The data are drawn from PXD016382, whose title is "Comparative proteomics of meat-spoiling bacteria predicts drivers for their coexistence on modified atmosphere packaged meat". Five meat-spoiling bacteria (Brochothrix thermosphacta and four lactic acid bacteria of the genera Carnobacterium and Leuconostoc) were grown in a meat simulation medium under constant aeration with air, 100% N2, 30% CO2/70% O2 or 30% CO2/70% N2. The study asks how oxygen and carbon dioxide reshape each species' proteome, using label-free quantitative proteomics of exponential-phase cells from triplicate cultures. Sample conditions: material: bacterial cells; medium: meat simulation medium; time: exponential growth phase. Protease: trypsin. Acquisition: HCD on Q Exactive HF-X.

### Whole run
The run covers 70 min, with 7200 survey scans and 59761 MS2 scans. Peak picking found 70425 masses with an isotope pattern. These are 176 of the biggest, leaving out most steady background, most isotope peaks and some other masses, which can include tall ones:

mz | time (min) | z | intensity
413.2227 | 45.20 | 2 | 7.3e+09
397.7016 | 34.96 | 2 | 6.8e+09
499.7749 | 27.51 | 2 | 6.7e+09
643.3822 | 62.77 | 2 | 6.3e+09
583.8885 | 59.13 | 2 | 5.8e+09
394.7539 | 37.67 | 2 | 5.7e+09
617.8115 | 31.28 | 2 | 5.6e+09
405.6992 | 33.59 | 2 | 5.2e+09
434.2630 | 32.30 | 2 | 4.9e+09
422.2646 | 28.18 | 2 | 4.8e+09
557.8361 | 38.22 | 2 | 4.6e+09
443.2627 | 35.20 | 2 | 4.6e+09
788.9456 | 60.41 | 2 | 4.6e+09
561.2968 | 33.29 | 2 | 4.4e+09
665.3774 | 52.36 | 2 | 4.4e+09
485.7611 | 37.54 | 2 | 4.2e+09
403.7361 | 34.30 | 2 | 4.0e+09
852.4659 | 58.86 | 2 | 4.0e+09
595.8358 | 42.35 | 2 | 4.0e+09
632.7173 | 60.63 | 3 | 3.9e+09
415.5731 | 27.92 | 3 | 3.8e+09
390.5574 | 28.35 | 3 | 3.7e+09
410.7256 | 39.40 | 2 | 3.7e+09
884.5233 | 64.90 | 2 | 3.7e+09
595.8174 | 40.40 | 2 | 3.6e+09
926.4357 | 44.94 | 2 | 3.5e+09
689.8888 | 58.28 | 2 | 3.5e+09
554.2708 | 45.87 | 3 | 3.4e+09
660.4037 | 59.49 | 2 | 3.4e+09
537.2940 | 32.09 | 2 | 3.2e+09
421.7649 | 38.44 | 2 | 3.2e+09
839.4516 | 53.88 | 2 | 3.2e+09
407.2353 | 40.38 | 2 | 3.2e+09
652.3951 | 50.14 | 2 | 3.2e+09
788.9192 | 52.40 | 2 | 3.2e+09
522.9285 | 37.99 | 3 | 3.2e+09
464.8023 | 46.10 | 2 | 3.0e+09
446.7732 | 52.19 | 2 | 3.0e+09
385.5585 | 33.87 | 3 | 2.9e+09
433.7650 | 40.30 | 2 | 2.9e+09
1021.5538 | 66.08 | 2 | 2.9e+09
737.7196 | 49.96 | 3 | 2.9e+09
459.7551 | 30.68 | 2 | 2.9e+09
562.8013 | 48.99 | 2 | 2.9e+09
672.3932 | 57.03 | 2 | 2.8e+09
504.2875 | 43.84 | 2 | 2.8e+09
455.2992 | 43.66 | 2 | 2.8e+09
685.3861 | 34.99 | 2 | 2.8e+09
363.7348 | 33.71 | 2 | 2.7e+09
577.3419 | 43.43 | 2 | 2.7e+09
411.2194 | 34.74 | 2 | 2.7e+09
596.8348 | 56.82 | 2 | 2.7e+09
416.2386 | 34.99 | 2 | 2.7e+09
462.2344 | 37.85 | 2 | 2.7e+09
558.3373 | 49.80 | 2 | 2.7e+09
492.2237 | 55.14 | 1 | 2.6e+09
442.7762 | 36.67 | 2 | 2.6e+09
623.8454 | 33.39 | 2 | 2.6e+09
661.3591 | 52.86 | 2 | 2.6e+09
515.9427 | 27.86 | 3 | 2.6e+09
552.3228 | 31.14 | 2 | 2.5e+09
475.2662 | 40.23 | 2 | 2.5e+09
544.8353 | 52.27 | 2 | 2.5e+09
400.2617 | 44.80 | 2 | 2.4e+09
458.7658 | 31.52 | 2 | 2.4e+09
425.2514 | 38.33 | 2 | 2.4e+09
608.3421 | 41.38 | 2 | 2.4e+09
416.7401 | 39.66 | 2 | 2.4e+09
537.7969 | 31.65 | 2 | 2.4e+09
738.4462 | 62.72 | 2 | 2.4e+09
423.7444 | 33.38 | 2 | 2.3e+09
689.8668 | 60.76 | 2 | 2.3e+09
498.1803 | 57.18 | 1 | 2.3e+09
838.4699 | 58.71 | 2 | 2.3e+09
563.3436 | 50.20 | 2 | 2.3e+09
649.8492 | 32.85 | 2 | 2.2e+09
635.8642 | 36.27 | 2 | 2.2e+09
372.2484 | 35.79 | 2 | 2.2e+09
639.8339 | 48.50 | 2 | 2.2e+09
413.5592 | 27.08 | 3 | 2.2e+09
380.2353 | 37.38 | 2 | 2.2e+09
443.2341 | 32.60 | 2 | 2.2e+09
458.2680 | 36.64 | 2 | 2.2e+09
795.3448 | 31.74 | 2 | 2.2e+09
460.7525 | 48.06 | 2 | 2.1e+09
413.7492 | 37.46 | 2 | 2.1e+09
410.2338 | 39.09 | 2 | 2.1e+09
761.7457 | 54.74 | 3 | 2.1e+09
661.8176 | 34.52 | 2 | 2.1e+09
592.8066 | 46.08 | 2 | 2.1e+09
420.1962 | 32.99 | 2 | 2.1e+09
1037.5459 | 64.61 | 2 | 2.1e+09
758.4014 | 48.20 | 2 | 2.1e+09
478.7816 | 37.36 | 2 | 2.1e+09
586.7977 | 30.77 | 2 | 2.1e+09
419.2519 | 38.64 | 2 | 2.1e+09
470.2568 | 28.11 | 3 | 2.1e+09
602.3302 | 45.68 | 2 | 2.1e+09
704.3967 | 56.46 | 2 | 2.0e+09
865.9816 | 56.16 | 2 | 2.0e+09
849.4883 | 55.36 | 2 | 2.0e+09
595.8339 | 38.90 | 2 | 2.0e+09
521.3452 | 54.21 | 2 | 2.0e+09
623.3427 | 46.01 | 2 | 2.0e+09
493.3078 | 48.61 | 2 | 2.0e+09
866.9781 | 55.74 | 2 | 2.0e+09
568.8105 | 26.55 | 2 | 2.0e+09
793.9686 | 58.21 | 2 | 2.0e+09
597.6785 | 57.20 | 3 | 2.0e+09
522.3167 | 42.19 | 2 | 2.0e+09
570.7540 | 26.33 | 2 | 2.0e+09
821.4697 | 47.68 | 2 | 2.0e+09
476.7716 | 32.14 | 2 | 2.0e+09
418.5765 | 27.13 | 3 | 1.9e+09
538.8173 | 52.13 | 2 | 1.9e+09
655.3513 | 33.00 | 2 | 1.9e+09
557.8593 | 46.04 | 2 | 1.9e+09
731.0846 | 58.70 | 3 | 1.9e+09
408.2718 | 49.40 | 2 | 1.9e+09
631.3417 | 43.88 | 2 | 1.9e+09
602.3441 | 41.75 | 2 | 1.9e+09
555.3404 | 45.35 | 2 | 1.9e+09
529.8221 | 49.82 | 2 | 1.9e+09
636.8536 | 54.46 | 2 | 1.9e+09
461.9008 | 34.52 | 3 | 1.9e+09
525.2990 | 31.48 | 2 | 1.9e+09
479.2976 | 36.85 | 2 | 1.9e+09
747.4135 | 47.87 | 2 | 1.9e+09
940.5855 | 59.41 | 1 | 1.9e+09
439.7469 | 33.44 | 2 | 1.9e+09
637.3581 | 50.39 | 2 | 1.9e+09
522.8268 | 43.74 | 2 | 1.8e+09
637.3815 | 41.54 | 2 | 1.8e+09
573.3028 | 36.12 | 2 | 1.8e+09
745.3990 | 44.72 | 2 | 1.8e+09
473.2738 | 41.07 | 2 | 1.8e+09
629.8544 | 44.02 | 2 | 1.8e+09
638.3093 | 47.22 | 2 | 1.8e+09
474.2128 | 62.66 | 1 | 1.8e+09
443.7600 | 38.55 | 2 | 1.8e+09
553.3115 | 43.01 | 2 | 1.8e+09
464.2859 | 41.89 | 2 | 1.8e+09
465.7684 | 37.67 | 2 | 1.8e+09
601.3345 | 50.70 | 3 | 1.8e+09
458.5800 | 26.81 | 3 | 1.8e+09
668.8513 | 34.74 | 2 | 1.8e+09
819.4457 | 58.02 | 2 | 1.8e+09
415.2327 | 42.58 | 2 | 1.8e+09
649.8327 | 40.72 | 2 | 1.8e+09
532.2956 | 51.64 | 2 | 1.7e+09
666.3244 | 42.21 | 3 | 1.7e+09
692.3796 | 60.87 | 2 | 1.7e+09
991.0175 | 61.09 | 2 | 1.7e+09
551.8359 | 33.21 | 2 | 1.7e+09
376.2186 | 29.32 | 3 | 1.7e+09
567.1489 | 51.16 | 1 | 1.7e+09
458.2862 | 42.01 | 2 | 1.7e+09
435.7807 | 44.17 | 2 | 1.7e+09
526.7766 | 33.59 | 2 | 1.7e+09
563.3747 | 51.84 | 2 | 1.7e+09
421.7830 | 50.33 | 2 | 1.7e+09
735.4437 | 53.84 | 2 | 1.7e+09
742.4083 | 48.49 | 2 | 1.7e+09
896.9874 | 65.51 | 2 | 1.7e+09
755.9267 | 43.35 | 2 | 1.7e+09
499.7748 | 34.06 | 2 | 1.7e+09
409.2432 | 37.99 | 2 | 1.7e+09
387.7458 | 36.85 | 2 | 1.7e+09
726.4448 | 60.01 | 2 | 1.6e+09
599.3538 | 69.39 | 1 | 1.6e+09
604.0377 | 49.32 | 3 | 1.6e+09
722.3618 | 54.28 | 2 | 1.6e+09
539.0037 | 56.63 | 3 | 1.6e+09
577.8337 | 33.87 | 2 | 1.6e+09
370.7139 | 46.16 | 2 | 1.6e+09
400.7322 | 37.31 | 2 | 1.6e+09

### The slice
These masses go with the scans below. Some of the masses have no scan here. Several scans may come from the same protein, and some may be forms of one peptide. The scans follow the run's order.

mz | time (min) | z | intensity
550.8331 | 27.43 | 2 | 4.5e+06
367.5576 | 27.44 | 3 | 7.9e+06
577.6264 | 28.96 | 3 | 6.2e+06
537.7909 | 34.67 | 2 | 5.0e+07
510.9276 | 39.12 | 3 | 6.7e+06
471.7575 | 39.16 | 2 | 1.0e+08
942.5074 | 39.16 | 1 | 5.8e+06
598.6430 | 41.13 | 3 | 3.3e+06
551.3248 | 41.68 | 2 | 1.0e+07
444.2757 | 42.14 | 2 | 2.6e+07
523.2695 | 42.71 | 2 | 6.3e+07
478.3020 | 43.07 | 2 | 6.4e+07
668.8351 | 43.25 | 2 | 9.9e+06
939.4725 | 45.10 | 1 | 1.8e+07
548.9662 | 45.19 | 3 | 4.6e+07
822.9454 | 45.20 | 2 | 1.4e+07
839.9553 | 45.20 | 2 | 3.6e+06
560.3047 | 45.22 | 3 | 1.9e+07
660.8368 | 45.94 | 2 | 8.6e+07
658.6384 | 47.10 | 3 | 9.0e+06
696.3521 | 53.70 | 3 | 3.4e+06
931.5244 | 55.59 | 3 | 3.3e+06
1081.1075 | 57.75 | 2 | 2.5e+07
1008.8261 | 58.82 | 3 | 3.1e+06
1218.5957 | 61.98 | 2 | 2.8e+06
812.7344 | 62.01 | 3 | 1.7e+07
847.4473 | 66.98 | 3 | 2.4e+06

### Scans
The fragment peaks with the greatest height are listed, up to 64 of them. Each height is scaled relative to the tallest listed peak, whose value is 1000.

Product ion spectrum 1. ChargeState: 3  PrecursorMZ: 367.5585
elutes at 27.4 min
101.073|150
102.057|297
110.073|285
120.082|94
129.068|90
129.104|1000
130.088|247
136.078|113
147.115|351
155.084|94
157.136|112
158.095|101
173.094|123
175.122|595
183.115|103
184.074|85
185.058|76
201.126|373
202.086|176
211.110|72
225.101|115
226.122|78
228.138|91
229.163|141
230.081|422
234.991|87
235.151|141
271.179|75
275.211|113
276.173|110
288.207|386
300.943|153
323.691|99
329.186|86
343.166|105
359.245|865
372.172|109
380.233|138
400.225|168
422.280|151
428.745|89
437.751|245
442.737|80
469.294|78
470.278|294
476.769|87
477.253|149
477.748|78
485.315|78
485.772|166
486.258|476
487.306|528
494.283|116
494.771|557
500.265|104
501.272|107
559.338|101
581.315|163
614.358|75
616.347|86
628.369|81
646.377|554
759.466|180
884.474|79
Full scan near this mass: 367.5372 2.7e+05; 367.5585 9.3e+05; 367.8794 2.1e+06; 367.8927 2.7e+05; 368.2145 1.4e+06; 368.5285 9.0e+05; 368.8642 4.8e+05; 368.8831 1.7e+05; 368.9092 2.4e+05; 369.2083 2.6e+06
Suggested sequence: IKATAEQAIR
Certainty: very high
Assignments:
- 359.245: y3
- 175.122: y1
- 487.306: y4
- 288.207: y2
- 102.057: imm(E)
- 470.278: y4-NH3
- 485.772: y9-NH3(2+)
- 101.073: imm(Q)
- 494.283: y9(2+)
- 158.095: y1-NH3
- 616.347: y5
- 485.315: b5
- 469.294: y4-H2O
- 271.179: y2-NH3
- 614.358: b6

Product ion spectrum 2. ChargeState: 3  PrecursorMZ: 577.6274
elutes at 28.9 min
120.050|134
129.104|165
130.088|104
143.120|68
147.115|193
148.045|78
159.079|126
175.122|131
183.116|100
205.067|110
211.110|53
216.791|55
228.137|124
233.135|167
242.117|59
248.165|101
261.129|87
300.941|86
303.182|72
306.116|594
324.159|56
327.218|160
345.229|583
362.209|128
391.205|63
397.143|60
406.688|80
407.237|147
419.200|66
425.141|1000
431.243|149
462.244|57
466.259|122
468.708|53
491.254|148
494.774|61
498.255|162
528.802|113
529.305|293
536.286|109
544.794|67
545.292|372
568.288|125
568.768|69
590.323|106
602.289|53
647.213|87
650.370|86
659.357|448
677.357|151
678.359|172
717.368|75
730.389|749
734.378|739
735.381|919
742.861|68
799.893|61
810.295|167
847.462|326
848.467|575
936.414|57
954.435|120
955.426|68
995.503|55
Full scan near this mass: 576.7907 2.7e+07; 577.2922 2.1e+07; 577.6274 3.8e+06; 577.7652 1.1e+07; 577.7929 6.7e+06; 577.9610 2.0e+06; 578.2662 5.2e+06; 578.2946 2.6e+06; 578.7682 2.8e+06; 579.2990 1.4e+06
Suggested sequence: unassigned

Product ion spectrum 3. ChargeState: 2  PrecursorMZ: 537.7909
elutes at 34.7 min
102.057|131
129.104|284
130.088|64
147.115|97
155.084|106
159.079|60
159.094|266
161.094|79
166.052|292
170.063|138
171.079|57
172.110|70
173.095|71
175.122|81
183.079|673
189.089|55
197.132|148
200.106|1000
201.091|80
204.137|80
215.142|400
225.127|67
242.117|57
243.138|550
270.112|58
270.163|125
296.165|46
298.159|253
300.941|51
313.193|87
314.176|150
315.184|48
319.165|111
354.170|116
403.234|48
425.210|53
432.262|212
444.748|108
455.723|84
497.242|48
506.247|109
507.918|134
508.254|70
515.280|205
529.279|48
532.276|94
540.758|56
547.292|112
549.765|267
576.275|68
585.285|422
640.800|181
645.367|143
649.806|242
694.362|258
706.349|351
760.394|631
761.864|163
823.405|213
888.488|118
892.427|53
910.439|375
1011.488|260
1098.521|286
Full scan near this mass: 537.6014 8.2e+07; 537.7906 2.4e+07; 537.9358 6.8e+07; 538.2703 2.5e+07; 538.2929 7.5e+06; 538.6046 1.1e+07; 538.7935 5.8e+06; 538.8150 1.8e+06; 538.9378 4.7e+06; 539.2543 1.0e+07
Suggested sequence: WKDIEVER
Certainty: very high
Assignments:
- 760.394: y6
- 159.094: imm(W)
- 298.159: b2-NH3
- 314.176: y5-H2O(2+)
- 645.367: y5
- 102.057: imm(E)
- 888.488: y7
- 444.748: y7(2+)
- 532.276: y4
- 175.122: y1
- 529.279: p-NH3(2+)
- 315.184: b2
- 403.234: y3
Apparently also in the isolation window: AQLEASTSEFDREK (3+), giving y1 147.115, b2 200.106, b3 313.193, y3 432.262, y4 547.292, y5 694.362, y6 823.405, y7 910.439, y8 1011.488, y9 1098.521

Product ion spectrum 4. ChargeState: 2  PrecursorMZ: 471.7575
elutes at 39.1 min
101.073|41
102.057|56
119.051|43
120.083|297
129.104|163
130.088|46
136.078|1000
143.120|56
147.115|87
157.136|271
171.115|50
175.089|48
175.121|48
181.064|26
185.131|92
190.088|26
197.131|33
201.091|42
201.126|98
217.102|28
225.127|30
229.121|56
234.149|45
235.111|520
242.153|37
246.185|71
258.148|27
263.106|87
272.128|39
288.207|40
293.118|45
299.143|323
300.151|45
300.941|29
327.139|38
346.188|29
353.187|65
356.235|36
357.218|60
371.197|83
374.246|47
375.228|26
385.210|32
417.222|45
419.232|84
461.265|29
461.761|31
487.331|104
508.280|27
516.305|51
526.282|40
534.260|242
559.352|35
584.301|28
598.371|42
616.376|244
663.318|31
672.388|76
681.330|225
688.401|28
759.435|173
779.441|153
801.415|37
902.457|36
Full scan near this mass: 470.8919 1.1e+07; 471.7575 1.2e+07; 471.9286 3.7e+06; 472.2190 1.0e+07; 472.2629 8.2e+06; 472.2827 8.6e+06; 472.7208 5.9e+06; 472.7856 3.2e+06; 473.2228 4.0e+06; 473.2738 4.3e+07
Suggested sequence: YYEIQVK
Certainty: very high
Assignments:
- 136.078: imm(Y)
- 299.143: a2
- 616.376: y5
- 534.260: internal YEIQ
- 129.104: y1-H2O
- 779.441: y6
- 487.331: y4
- 147.115: y1
- 371.197: internal EIQ
- 246.185: y2
- 353.187: internal EIQ-H2O
- 357.218: y3-NH3
- 102.057: imm(E)
- 374.246: y3
- 130.088: y1-NH3
- 598.371: y5-H2O
- 101.073: imm(Q)
- 327.139: b2
- 356.235: y3-H2O
Apparently also in the isolation window: AIAEALVEK (2+), giving b2 185.131, y3 375.228, y5 559.352, y6 688.401, y7 759.435

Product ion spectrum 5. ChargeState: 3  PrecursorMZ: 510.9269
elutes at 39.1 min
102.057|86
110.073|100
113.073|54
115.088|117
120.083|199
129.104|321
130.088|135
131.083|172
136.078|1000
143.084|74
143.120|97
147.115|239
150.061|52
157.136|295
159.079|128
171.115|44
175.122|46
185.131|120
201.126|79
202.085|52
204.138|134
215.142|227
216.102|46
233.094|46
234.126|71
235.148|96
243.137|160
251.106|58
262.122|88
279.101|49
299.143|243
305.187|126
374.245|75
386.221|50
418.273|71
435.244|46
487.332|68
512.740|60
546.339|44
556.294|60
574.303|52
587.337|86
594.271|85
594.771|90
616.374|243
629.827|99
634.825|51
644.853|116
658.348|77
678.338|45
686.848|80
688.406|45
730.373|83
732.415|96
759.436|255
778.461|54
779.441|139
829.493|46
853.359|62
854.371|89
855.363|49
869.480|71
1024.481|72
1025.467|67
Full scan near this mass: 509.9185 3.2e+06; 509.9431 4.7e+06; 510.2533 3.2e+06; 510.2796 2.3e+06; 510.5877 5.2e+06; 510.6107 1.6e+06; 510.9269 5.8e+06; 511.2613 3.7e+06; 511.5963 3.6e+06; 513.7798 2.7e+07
Suggested sequence: ASNFNQHWQLTGK
Certainty: very high
Assignments:
- 129.104: y1-H2O
- 147.115: y1
- 120.083: imm(F)
- 131.083: a2
- 130.088: y1-NH3
- 204.138: y2
- 159.079: b2
- 305.187: y3
- 110.073: imm(H)
- 629.827: y10(2+)
- 732.415: y6
- 730.373: y12(2+)
- 686.848: y11(2+)
- 201.126: y4-NH3(2+)
- 869.480: y7
- 418.273: y4
- 556.294: y9(2+)
- 435.244: y7(2+)
- 678.338: y11-NH3(2+)
- 546.339: y5

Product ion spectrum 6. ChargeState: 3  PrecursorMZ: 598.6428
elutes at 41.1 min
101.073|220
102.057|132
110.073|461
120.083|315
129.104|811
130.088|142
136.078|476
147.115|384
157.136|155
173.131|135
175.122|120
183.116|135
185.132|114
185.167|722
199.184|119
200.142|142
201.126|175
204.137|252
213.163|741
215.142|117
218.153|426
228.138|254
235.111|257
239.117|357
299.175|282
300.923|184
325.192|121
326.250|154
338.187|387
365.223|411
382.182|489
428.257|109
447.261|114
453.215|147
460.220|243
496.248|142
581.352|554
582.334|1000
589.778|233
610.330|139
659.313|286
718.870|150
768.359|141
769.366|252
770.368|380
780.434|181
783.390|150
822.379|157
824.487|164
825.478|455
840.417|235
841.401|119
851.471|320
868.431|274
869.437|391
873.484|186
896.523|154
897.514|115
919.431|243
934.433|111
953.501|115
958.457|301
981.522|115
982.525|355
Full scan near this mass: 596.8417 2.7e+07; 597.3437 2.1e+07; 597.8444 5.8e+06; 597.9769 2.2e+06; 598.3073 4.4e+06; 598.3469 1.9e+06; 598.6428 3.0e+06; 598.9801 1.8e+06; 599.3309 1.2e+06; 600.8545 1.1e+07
Suggested sequence: INEYADHVAGIYGATAK selected as M+1
Certainty: very high
Assignments:
- 129.104: y1-H2O
- 136.078: imm(Y)
- 110.073: imm(H)
- 218.153: y2
- 147.115: y1
- 851.471: y9
- 228.138: b2
- 840.417: y16(2+)
- 780.434: y8
- 201.126: y2-NH3
- 718.870: y14(2+)
- 783.390: y15(2+)
- 130.088: y1-NH3
- 200.142: a2
- 610.330: y6
- 102.057: imm(E)
- 447.261: y5

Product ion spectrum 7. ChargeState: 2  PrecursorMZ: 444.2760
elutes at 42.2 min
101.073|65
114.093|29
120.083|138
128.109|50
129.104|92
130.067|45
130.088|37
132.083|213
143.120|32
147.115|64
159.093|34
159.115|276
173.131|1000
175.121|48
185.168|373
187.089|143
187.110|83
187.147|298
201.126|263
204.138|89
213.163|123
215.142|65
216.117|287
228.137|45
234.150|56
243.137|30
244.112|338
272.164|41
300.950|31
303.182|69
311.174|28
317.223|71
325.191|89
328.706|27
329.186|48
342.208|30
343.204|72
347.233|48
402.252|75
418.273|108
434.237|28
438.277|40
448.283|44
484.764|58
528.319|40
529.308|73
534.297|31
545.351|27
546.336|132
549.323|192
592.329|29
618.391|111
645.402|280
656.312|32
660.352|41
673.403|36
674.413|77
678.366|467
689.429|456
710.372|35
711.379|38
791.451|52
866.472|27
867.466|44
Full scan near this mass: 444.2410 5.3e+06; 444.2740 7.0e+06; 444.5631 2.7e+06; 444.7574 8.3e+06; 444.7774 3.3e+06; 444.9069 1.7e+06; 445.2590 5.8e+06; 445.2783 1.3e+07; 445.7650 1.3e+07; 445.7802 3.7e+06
Suggested sequence: TIGAKVNGK
Certainty: low
Assignments:
- 187.147: a2
- 129.104: y1-H2O
- 325.191: b4-H2O
- 204.138: y2
- 187.110: y2-NH3
- 343.204: b4
- 215.142: b2
- 147.115: y1
- 272.164: b3
- 528.319: y5-NH3
- 130.088: y1-NH3
- 673.403: y7
- 545.351: y5

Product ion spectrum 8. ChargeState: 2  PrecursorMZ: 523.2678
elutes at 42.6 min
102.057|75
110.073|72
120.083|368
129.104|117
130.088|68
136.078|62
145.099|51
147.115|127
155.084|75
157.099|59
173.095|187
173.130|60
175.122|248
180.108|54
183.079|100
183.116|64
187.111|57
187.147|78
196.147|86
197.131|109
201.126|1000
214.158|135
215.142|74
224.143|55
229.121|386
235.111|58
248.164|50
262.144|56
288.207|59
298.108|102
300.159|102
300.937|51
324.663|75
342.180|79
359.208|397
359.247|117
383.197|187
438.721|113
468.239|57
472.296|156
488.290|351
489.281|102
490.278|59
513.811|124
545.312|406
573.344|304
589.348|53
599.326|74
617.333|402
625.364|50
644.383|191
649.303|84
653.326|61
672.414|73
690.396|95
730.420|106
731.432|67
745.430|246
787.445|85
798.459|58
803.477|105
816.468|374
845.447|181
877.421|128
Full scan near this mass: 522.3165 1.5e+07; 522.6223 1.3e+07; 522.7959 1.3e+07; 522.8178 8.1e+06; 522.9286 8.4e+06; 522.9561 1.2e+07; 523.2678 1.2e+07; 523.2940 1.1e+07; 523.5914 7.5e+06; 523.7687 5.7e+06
Suggested sequence: EADLEEALR
Certainty: very high
Assignments:
- 617.333: y5
- 488.290: y4
- 175.122: y1
- 173.095: a2
- 845.447: y7
- 359.247: y3
- 730.420: y6
- 298.108: b3-H2O
- 183.079: b2-H2O
- 102.057: a1
- 599.326: y5-H2O
- 288.207: y2
Apparently also in the isolation window: DIATVGEIAR (2+), giving b2 229.121, b3 300.159, y5 545.312, y6 644.383, y7 745.430, y8 816.468

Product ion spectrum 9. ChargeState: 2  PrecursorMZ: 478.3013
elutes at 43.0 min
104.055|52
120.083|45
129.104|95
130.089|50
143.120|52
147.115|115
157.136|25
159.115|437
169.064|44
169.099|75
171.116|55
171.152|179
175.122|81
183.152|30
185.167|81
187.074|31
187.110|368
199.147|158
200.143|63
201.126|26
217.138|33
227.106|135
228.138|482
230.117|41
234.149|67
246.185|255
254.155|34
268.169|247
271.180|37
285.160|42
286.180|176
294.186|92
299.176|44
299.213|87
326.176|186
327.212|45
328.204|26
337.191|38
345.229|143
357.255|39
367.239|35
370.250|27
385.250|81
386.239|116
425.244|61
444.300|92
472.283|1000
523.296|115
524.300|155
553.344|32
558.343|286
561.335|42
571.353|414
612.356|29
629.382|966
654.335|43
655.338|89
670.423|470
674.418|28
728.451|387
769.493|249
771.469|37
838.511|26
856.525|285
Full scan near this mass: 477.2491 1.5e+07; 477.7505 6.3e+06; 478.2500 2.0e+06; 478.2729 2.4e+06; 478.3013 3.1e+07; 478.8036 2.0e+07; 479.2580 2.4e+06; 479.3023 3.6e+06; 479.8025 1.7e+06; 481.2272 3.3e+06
Suggested sequence: VSVVVPEVK
Certainty: very high
Assignments:
- 472.283: y4
- 670.423: y6
- 159.115: a2
- 571.353: y5
- 187.110: b2
- 856.525: y8
- 246.185: y2
- 769.493: y7
- 268.169: b3-H2O
- 326.176: internal VPE
- 171.152: internal VV-CO
- 286.180: b3
- 199.147: internal VV
- 227.106: internal PE
- 147.115: y1
- 129.104: y1-H2O
- 385.250: b4
- 169.099: b2-H2O
- 425.244: internal VVPE
- 130.089: y1-NH3
- 357.255: a4
- 367.239: b4-H2O
- 553.344: y5-H2O
- 838.511: y8-H2O
Apparently also in the isolation window: GGLVANVGIR (2+), giving y1 175.122, b3 228.138, y3 345.229, y4 444.300, y5 558.343, y6 629.382, y7 728.451

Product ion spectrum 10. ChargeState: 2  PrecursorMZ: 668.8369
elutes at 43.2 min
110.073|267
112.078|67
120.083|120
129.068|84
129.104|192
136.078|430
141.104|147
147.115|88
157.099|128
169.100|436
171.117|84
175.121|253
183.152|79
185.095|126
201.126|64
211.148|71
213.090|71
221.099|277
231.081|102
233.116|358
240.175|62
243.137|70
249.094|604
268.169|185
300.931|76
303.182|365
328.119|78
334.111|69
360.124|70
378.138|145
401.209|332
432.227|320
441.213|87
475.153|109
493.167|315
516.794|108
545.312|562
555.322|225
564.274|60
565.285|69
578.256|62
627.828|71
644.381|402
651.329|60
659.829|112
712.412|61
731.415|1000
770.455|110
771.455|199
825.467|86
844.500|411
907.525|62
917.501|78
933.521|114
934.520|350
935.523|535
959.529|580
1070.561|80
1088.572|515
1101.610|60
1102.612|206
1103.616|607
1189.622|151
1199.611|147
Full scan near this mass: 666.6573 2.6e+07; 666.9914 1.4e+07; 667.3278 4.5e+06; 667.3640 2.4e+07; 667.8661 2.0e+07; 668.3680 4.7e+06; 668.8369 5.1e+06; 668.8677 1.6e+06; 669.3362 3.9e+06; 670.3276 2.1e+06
Suggested sequence: M[+15.9949]TEDLSVLEQR
Certainty: very high
Assignments:
- 731.415: y6
- 249.094: b2
- 959.529: y8
- 545.312: y4
- 1088.572: y9
- 844.500: y7
- 644.381: y5
- 303.182: y2
- 432.227: y3
- 493.167: b4
- 221.099: a2
- 175.121: y1
- 1189.622: y10
- 378.138: b3
- 185.095: b2-CH4SO
- 659.829: p-H2O(2+)
- 475.153: b4-H2O
- 231.081: b2-H2O
- 1070.561: y9-H2O
- 360.124: b3-H2O
- 243.137: internal LE
- 201.126: internal LS

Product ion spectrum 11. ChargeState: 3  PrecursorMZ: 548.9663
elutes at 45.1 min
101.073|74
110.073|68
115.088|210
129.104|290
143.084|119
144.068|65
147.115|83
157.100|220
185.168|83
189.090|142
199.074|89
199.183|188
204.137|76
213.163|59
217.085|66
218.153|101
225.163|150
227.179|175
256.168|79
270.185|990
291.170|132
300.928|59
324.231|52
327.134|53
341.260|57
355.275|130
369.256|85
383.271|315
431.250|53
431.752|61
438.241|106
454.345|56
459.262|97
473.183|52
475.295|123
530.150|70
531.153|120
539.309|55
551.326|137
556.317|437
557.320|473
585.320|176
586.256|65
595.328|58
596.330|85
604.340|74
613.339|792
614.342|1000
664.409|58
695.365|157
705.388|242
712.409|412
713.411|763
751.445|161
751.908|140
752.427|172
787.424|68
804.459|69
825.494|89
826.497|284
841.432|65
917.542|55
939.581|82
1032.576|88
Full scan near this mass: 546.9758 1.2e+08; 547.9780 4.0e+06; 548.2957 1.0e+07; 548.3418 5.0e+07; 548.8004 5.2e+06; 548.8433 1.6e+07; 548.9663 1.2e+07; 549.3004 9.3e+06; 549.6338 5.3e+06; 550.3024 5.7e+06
Suggested sequence: AAIGYHDLVTESGLAK
Certainty: very high
Assignments:
- 129.104: y1-H2O
- 705.388: y7
- 115.088: a2
- 585.320: y11(2+)
- 695.365: y13(2+)
- 751.908: y14(2+)
- 475.295: y5
- 143.084: b2
- 218.153: y2
- 1032.576: y10
- 147.115: y1
- 256.168: b3
- 604.340: y6
- 804.459: y8
- 110.073: imm(H)
- 787.424: y15(2+)
- 841.432: b8
- 917.542: y9
Apparently also in the isolation window: GVLLVGPPGTGK (2+), giving b2 157.100, y2 204.137, b3 270.185, b4 383.271, y5 459.262, y6 556.317, y7 613.339, y8 712.409, y9 825.494

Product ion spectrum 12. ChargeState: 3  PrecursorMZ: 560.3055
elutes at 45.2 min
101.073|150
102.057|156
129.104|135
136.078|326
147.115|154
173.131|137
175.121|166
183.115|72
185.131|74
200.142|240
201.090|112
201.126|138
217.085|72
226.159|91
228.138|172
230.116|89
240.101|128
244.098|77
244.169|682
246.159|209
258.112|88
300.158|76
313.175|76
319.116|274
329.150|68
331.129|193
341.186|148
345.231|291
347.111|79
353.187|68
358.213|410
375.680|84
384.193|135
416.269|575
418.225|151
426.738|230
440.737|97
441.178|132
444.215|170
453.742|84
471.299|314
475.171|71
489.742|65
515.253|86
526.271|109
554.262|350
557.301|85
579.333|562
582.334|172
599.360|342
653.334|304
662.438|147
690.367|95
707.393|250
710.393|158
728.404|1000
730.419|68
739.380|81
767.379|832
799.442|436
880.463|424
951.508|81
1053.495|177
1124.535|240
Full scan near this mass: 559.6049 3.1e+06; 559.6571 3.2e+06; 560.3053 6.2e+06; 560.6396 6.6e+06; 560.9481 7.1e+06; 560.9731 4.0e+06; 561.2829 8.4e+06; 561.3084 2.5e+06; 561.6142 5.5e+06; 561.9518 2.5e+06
Suggested sequence: STDHLVNLAEQINPK
Certainty: very high
Assignments:
- 728.404: y6
- 767.379: b7
- 244.169: y2
- 799.442: y7
- 880.463: b8
- 358.213: y3
- 554.262: b5
- 599.360: y5
- 471.299: y4
- 653.334: b6
- 200.142: internal NL-CO
- 582.334: y5-NH3
- 228.138: internal NL
- 710.393: y6-H2O
- 102.057: imm(E)
- 147.115: y1
- 101.073: imm(Q)
- 341.186: y3-NH3
- 384.193: b7(2+)
- 129.104: y1-H2O
- 441.178: b4
- 240.101: internal EQ-H2O
- 201.090: internal AE
- 526.271: a5
- 440.737: b8(2+)
- 226.159: y2-H2O
- 230.116: internal EQ-CO
- 258.112: internal EQ
- 375.680: b7-NH3(2+)
- 739.380: a7
- 951.508: b9
- 185.131: internal LA
- 217.085: internal TD
- 329.150: internal AEQ

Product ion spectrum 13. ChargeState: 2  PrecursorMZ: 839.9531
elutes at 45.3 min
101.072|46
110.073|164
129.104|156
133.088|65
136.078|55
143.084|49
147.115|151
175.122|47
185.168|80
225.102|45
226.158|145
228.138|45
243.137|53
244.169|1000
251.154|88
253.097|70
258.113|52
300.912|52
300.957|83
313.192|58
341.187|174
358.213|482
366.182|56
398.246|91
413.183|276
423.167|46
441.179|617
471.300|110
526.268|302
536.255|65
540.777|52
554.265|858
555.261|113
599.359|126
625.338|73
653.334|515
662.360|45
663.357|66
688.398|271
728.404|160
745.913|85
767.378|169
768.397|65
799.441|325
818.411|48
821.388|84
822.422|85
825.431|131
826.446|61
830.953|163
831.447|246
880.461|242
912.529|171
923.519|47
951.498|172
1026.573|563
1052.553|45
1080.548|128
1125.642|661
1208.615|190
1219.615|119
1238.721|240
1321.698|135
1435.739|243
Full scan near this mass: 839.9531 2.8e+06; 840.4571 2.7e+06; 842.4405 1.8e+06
The same neutral mass as scan 12, at another charge and at about the same time. Recurring here: that scan's b9, y1, y2, y3, y4, y5, y6 and y7.
Suggested sequence: STDHLVNLAEQINPK
Certainty: very high
Assignments:
- 244.169: y2
- 554.265: b5
- 1125.642: y10
- 441.179: b4
- 1026.573: y9
- 653.334: b6
- 358.213: y3
- 799.441: y7
- 526.268: a5
- 413.183: a4
- 688.398: y12(2+)
- 831.447: p-NH3(2+)
- 1435.739: b13
- 880.461: b8
- 1238.721: y11
- 1208.615: b11
- 341.187: y3-NH3
- 951.498: b9
- 912.529: y8
- 767.378: b7
- 110.073: imm(H)
- 830.953: p-H2O(2+)
- 728.404: y6
- 129.104: y1-H2O
- 147.115: y1
- 226.158: y2-H2O
- 1321.698: b12
- 1080.548: b10
- 599.359: y5
- 471.300: y4
- 398.246: internal VNLA
- 251.154: internal HL
- 745.913: y13(2+)
- 625.338: a6
- 253.097: internal DH
- 536.255: b5-H2O
- 366.182: internal DHL
- 258.113: internal EQ
- 540.777: b10(2+)
- 101.072: imm(Q)
- 423.167: b4-H2O
- 225.102: internal DH-CO
- 228.138: internal NL
- 1052.553: a10

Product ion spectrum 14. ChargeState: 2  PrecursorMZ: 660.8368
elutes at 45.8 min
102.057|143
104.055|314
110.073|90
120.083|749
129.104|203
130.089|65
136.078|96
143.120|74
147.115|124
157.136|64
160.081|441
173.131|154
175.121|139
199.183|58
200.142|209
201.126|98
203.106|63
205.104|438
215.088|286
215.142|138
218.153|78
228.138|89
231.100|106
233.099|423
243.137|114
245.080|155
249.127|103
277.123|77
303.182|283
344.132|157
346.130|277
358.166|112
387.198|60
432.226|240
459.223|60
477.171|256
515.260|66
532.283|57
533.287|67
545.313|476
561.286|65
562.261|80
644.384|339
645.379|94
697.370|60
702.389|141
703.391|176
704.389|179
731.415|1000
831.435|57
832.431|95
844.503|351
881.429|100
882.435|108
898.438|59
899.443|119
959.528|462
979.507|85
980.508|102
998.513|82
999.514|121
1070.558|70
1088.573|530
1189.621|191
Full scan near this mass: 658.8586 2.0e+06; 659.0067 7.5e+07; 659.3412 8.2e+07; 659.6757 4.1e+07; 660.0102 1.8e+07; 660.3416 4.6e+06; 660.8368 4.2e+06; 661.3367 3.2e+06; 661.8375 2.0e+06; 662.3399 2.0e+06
Relative to scan 10, the neutral mass is about 16.00 Da lighter. Recurring here: that scan's y3, y4, y5, y6, y7, y8, y9 and y10. Shifted by that mass: that scan's b2 to 233.099, b4 to 477.171.
Suggested sequence: MTEDLSVLEQR
Certainty: very high
Assignments:
- 731.415: y6
- 1088.573: y9
- 545.313: y4
- 959.528: y8
- 205.104: a2
- 233.099: b2
- 844.503: y7
- 644.384: y5
- 104.055: imm(M)
- 215.088: b2-H2O
- 303.182: y2
- 346.130: internal TED
- 477.171: b4
- 432.226: y3
- 1189.621: y10
- 344.132: b3-H2O
- 245.080: internal ED
- 173.131: internal LS-CO
- 102.057: imm(E)
- 175.121: y1
- 215.142: internal LE-CO
- 243.137: internal LE
- 358.166: internal EDL
- 231.100: internal TE
- 201.126: internal LS
- 1070.558: y9-H2O
- 203.106: internal TE-CO

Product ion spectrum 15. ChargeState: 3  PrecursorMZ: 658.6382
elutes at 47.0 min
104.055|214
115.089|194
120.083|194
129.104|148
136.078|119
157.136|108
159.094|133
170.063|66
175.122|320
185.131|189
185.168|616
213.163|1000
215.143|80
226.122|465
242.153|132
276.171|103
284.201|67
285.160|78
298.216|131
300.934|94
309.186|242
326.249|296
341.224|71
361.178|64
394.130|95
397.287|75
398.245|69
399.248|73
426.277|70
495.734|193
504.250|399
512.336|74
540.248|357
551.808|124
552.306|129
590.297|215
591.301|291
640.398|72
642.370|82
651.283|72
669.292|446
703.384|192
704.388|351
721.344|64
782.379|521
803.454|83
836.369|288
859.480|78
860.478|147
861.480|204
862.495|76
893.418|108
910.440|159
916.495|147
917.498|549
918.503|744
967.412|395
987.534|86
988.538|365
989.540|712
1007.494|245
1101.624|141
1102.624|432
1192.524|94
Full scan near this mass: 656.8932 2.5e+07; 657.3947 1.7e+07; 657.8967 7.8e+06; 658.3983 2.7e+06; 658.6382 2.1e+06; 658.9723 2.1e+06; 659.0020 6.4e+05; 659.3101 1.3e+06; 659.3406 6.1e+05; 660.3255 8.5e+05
Suggested sequence: KWQYDDMPQLESYDR
Certainty: very high
Assignments:
- 782.379: y6
- 669.292: y5
- 504.250: y8(2+)
- 967.412: b7
- 540.248: y4
- 175.122: y1
- 836.369: b6
- 1007.494: y8
- 104.055: imm(M)
- 495.734: y8-NH3(2+)
- 910.440: y7
- 159.094: imm(W)
- 136.078: imm(Y)
- 893.418: y7-NH3
- 394.130: internal YDD
- 1192.524: b9
- 651.283: y5-H2O
- 361.178: b5(2+)
- 721.344: b5

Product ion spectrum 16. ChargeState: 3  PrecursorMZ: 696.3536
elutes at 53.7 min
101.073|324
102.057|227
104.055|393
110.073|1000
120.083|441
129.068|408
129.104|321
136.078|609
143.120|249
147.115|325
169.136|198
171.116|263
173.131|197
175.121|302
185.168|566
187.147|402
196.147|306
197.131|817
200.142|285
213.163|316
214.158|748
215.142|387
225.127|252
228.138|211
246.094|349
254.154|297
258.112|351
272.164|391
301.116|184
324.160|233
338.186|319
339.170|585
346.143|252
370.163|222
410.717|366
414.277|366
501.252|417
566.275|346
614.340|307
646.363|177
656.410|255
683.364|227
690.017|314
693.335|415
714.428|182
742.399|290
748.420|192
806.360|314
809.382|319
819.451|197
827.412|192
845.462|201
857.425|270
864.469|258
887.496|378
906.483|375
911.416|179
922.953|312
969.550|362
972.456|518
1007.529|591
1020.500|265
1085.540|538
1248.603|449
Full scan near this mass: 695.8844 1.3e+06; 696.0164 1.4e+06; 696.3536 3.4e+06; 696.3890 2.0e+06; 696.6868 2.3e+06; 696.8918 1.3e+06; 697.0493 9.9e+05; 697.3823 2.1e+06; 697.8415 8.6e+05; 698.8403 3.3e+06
Suggested sequence: QINITMHYLDDQLYYR selected as M+1
Certainty: very high
Assignments:
- 110.073: imm(H)
- 197.131: internal IT-H2O
- 214.158: a2
- 136.078: imm(Y)
- 339.170: b3-NH3
- 1085.540: y8
- 972.456: y7
- 1248.603: y9
- 501.252: y3
- 693.335: y10(2+)
- 187.147: internal IT-CO
- 104.055: imm(M)
- 215.142: internal IT
- 410.717: b7-H2O(2+)
- 101.073: a1
- 338.186: y2
- 809.382: y12(2+)
- 690.017: p-H2O(3+)
- 922.953: y14(2+)
- 614.340: y4
- 175.121: y1
- 742.399: y5
- 200.142: internal IN-CO
- 857.425: y6
- 225.127: b2-NH3
- 683.364: b6-H2O
- 228.138: internal IN

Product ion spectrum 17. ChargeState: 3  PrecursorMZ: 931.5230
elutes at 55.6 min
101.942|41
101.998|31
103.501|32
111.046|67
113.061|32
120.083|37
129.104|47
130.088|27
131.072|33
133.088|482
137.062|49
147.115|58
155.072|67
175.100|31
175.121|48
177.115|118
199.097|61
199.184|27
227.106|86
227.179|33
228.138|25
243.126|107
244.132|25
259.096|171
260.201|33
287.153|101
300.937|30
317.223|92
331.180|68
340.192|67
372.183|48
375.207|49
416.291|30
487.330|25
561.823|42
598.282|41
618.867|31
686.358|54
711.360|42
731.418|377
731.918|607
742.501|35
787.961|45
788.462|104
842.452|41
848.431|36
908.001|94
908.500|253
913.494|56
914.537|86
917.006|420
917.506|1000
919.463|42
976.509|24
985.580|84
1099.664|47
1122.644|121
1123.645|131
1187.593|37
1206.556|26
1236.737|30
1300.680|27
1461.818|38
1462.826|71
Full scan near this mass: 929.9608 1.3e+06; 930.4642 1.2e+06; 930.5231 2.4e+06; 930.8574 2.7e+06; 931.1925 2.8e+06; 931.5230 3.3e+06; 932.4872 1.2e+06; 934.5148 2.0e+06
Suggested sequence: unknown

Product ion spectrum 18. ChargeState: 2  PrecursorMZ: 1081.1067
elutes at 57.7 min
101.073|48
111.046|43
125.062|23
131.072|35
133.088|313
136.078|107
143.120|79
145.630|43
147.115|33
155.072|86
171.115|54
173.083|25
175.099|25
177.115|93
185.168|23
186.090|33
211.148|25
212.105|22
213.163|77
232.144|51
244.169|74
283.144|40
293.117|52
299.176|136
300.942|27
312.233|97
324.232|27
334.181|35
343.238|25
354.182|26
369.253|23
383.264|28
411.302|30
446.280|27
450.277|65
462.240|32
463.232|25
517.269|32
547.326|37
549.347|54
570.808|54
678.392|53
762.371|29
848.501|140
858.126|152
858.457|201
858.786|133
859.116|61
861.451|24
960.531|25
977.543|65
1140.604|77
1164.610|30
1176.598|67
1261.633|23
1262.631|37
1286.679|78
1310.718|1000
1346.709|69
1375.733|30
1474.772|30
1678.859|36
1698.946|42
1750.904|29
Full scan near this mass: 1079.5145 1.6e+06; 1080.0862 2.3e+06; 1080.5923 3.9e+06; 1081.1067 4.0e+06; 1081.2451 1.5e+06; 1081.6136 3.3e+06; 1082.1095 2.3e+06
Suggested sequence: IVVVAGFQGLSENGEITTLGR selected as M+1
Certainty: high
Assignments:
- 312.233: b3
- 213.163: b2
- 1346.709: y13
- 1176.598: y11
- 232.144: y2
- 101.073: imm(Q)
- 547.326: y5
- 1678.859: y16
- 411.302: b4
- 1474.772: y14
- 446.280: y4
- 960.531: y9
- 185.168: a2

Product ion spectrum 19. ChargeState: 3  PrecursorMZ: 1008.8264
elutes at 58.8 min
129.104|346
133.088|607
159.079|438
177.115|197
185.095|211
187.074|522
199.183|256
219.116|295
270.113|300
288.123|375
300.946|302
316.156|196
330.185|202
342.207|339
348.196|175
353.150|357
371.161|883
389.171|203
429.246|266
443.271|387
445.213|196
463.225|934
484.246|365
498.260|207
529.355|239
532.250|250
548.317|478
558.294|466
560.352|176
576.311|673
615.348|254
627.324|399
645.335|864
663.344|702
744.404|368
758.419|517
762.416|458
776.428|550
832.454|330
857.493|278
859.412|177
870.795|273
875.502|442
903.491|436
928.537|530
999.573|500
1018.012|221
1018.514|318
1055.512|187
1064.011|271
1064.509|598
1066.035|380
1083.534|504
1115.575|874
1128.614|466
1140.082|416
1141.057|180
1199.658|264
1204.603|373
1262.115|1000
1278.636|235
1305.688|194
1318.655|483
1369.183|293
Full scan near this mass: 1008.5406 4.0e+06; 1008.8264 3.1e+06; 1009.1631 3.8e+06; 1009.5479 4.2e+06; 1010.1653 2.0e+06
Suggested sequence: DATTLDELMEQLEEKYPDAPKEETTK
Certainty: very high
Assignments:
- 1262.115: y21(2+)
- 371.161: b4-H2O
- 1115.575: y10
- 187.074: b2
- 1083.534: y18(2+)
- 1318.655: y22(2+)
- 558.294: y10(2+)
- 159.079: a2
- 903.491: y8
- 1140.082: y19(2+)
- 288.123: b3
- 1204.603: y20(2+)
- 484.246: b5-H2O
- 129.104: y1-H2O
- 832.454: y7
- 1018.514: y9
- 270.113: b3-H2O
- 1369.183: y23(2+)
- 1278.636: y11
- 1018.012: y17(2+)
- 389.171: b4
- 859.412: b8

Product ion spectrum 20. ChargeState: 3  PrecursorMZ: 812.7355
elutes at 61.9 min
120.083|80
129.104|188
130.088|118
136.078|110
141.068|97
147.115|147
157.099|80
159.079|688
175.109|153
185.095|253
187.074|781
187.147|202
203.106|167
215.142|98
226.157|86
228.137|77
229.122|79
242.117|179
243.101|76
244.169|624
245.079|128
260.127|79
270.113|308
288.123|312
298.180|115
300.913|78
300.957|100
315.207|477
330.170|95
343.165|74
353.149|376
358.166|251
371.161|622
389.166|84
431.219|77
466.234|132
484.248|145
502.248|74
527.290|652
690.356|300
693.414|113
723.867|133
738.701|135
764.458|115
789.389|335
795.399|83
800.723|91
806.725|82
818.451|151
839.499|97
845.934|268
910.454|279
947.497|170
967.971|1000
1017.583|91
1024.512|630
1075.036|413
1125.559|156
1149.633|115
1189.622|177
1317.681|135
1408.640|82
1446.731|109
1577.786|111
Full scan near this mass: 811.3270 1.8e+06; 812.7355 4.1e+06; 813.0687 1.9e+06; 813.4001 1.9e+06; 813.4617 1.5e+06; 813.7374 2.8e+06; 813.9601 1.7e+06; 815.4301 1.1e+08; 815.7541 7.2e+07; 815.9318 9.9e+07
Against scan 19, this peptide measures about 588.27 Da lighter. Shared peaks include that scan's b2 and b3. Shifted by that mass, divided by the ion's charge: scan 19's y10 to 527.290 (y5 here), y11 to 690.356 (y6 here), y17(2+) to 723.867 (y12(2+) here), y18(2+) to 789.389 (y13(2+) here), y19(2+) to 845.934 (y14(2+) here).
Suggested sequence: DATTLDELMEQLEEKYPDAPK
Certainty: very high
Assignments:
- 967.971: y16(2+)
- 187.074: b2
- 159.079: a2
- 527.290: y5
- 1024.512: y17(2+)
- 244.169: y2
- 371.161: b4-H2O
- 315.207: y3
- 1075.036: y18(2+)
- 789.389: y13(2+)
- 288.123: b3
- 270.113: b3-H2O
- 690.356: y6
- 910.454: y15(2+)
- 845.934: y14(2+)
- 185.095: internal TT-H2O
- 358.166: internal LDE
- 187.147: internal TL-CO
- 129.104: y1-H2O
- 1189.622: y10
- 947.497: y8
- 203.106: internal TT
- 1125.559: y19(2+)
- 175.109: internal TT-CO
- 818.451: y7
- 147.115: y1
- 484.248: b5-H2O
- 1317.681: y11
- 723.867: y12(2+)
- 245.079: internal DE
- 130.088: y1-NH3
- 298.180: y3-NH3
- 1577.786: y13
- 136.078: imm(Y)
- 1446.731: y12
- 215.142: internal TL
- 330.170: internal TLD
- 226.157: y2-H2O
- 806.725: p-H2O(3+)
- 229.122: internal LD
- 260.127: a3
- 431.219: internal TTLD

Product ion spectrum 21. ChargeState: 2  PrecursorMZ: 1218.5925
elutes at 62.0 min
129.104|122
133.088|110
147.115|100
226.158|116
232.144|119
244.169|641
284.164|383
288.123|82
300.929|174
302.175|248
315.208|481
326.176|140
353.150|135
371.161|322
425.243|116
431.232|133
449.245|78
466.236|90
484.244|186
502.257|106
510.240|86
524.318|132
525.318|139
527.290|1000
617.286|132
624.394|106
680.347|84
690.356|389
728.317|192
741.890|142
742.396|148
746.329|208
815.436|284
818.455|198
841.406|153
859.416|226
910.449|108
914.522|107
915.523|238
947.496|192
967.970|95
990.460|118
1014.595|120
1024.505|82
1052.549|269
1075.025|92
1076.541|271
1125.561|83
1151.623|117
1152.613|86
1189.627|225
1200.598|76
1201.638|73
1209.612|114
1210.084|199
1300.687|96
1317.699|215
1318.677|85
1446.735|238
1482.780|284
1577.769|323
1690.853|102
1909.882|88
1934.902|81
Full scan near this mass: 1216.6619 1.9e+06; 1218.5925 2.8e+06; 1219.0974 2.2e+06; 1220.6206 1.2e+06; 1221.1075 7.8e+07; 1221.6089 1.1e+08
The same neutral mass as scan 20, in a different charge state and at about the same time. Shared peaks include that scan's y11, y12, y13, y15(2+), y16(2+), y17(2+), y18(2+) and y19(2+).
Suggested sequence: DATTLDELMEQLEEKYPDAPK
Certainty: very high
Assignments:
- 527.290: y5
- 244.169: y2
- 315.208: y3
- 690.356: y6
- 1577.769: y13
- 371.161: b4-H2O
- 1076.541: y9
- 1446.735: y12
- 859.416: b8
- 1189.627: y10
- 1317.699: y11
- 746.329: b7
- 1210.084: p-NH3(2+)
- 818.455: y7
- 728.317: b7-H2O
- 947.496: y8
- 484.244: b5-H2O
- 841.406: b8-H2O
- 617.286: b6
- 129.104: y1-H2O
- 990.460: b9
- 226.158: y2-H2O
- 910.449: y15(2+)
- 502.257: b5
- 1690.853: y14
- 147.115: y1
- 967.970: y16(2+)
- 1075.025: y18(2+)
- 1909.882: b16
- 1125.561: y19(2+)
- 288.123: b3
- 1024.505: y17(2+)

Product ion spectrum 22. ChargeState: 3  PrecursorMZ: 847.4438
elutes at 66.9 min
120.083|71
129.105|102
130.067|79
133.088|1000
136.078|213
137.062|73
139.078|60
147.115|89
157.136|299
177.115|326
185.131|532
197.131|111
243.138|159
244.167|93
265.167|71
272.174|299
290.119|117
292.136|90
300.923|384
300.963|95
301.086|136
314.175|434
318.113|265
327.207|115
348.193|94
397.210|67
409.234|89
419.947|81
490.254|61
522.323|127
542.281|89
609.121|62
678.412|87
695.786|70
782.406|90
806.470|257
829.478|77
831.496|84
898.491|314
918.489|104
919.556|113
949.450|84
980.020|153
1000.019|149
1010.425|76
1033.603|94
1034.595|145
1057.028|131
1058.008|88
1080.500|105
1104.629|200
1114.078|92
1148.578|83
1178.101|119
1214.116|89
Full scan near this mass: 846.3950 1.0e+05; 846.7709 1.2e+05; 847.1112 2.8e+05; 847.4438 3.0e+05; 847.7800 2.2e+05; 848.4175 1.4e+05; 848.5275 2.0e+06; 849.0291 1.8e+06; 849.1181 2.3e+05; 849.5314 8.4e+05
Suggested sequence: LAEIDYDEMLELANLGAGVLHPR selected as M+1
Certainty: low
Next best: LAEIDYDEMLELAN[+0.9840]LGAGVLHPR (very low)
A deamidated peptide is hard to tell from a heavier isotope of the unmodified one.
Assignments (first sequence):
- 185.131: b2
- 314.175: b3
- 157.136: a2
- 272.174: y2
- 806.470: y8
- 136.078: imm(Y)
- 1104.629: y11
- 1057.028: y19(2+)
- 522.323: y4
- 1178.101: y21(2+)
- 919.556: y9
- 1033.603: y10
- 542.281: b5
- 409.234: y3
- 678.412: y6

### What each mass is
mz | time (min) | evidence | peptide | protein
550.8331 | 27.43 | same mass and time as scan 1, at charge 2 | IKATAEQAIR | Aspartokinase (A0A1D2LTU5)
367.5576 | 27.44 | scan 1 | IKATAEQAIR | Aspartokinase (A0A1D2LTU5)
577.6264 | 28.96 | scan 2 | unlabelled | -
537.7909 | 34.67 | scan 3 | WKDIEVER | PspA/IM30 family protein (A0A1D2LEC2)
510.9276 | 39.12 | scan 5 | ASNFNQHWQLTGK | Putative Esterase/lipase (A0A2X0QE42)
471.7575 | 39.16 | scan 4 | YYEIQVK | PspA/IM30 family protein (A0A1D2LEC2)
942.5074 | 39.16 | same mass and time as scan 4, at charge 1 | YYEIQVK | PspA/IM30 family protein (A0A1D2LEC2)
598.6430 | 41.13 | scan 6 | INEYADHVAGIYGATAK selected as M+1 | Putative amidohydrolase, amaA (A0A2X0QXY6)
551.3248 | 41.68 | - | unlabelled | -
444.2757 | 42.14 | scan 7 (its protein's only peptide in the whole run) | TIGAKVNGK (uncertain) | GTP diphosphokinase (A0AAW9JR63), if the peptide is right (rests on one peptide)
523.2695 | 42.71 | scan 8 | EADLEEALR | Aspartokinase (A0A1D2LTU5)
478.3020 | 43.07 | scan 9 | VSVVVPEVK | Aspartokinase (A0A1D2LTU5)
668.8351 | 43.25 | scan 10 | M[+15.9949]TEDLSVLEQR | PspA/IM30 family protein (A0A1D2LEC2)
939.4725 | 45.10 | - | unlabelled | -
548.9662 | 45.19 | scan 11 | AAIGYHDLVTESGLAK | Aspartokinase (A0A1D2LTU5)
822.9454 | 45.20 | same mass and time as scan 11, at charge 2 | AAIGYHDLVTESGLAK | Aspartokinase (A0A1D2LTU5)
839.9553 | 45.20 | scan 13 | STDHLVNLAEQINPK | Aspartokinase (A0A1D2LTU5)
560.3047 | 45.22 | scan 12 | STDHLVNLAEQINPK | Aspartokinase (A0A1D2LTU5)
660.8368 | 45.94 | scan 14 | MTEDLSVLEQR | PspA/IM30 family protein (A0A1D2LEC2)
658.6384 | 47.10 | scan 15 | KWQYDDMPQLESYDR | PspA/IM30 family protein (A0A1D2LEC2)
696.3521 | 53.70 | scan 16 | QINITMHYLDDQLYYR selected as M+1 | Putative Esterase/lipase (A0A2X0QE42)
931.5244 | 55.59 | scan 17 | unlabelled | -
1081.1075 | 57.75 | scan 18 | IVVVAGFQGLSENGEITTLGR selected as M+1 | Aspartokinase (A0A1D2LTU5)
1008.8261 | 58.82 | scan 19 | DATTLDELMEQLEEKYPDAPKEETTK | PspA/IM30 family protein (A0A1D2LEC2)
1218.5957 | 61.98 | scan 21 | DATTLDELMEQLEEKYPDAPK | PspA/IM30 family protein (A0A1D2LEC2)
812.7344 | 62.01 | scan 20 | DATTLDELMEQLEEKYPDAPK | PspA/IM30 family protein (A0A1D2LEC2)
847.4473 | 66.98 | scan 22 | LAEIDYDEMLELANLGAGVLHPR selected as M+1 (only a guess) | Aspartokinase (A0A1D2LTU5), if the peptide is right

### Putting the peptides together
- Scans 1, 8, 9, 11, 12, 13 and 18: 6 peptides of Aspartokinase (CNY62_02760, A0A1D2LTU5). These scans cover residues 19-28, 46-60, 130-150, 312-320, 327-342 and 381-389 of its 403 residues. Scan 22 may belong here too.
- Scans 3, 4, 10, 14, 15, 19, 20 and 21: 6 peptides of PspA/IM30 family protein (CNY62_08610, A0A1D2LEC2). These scans cover residues 36-50, 130-155 and 206-231 of its 241 residues.
- Scans 5 and 16: 2 peptides of Putative Esterase/lipase (BTBSAS_120032, A0A2X0QE42). These scans cover residues 15-27 and 51-66 of its 303 residues.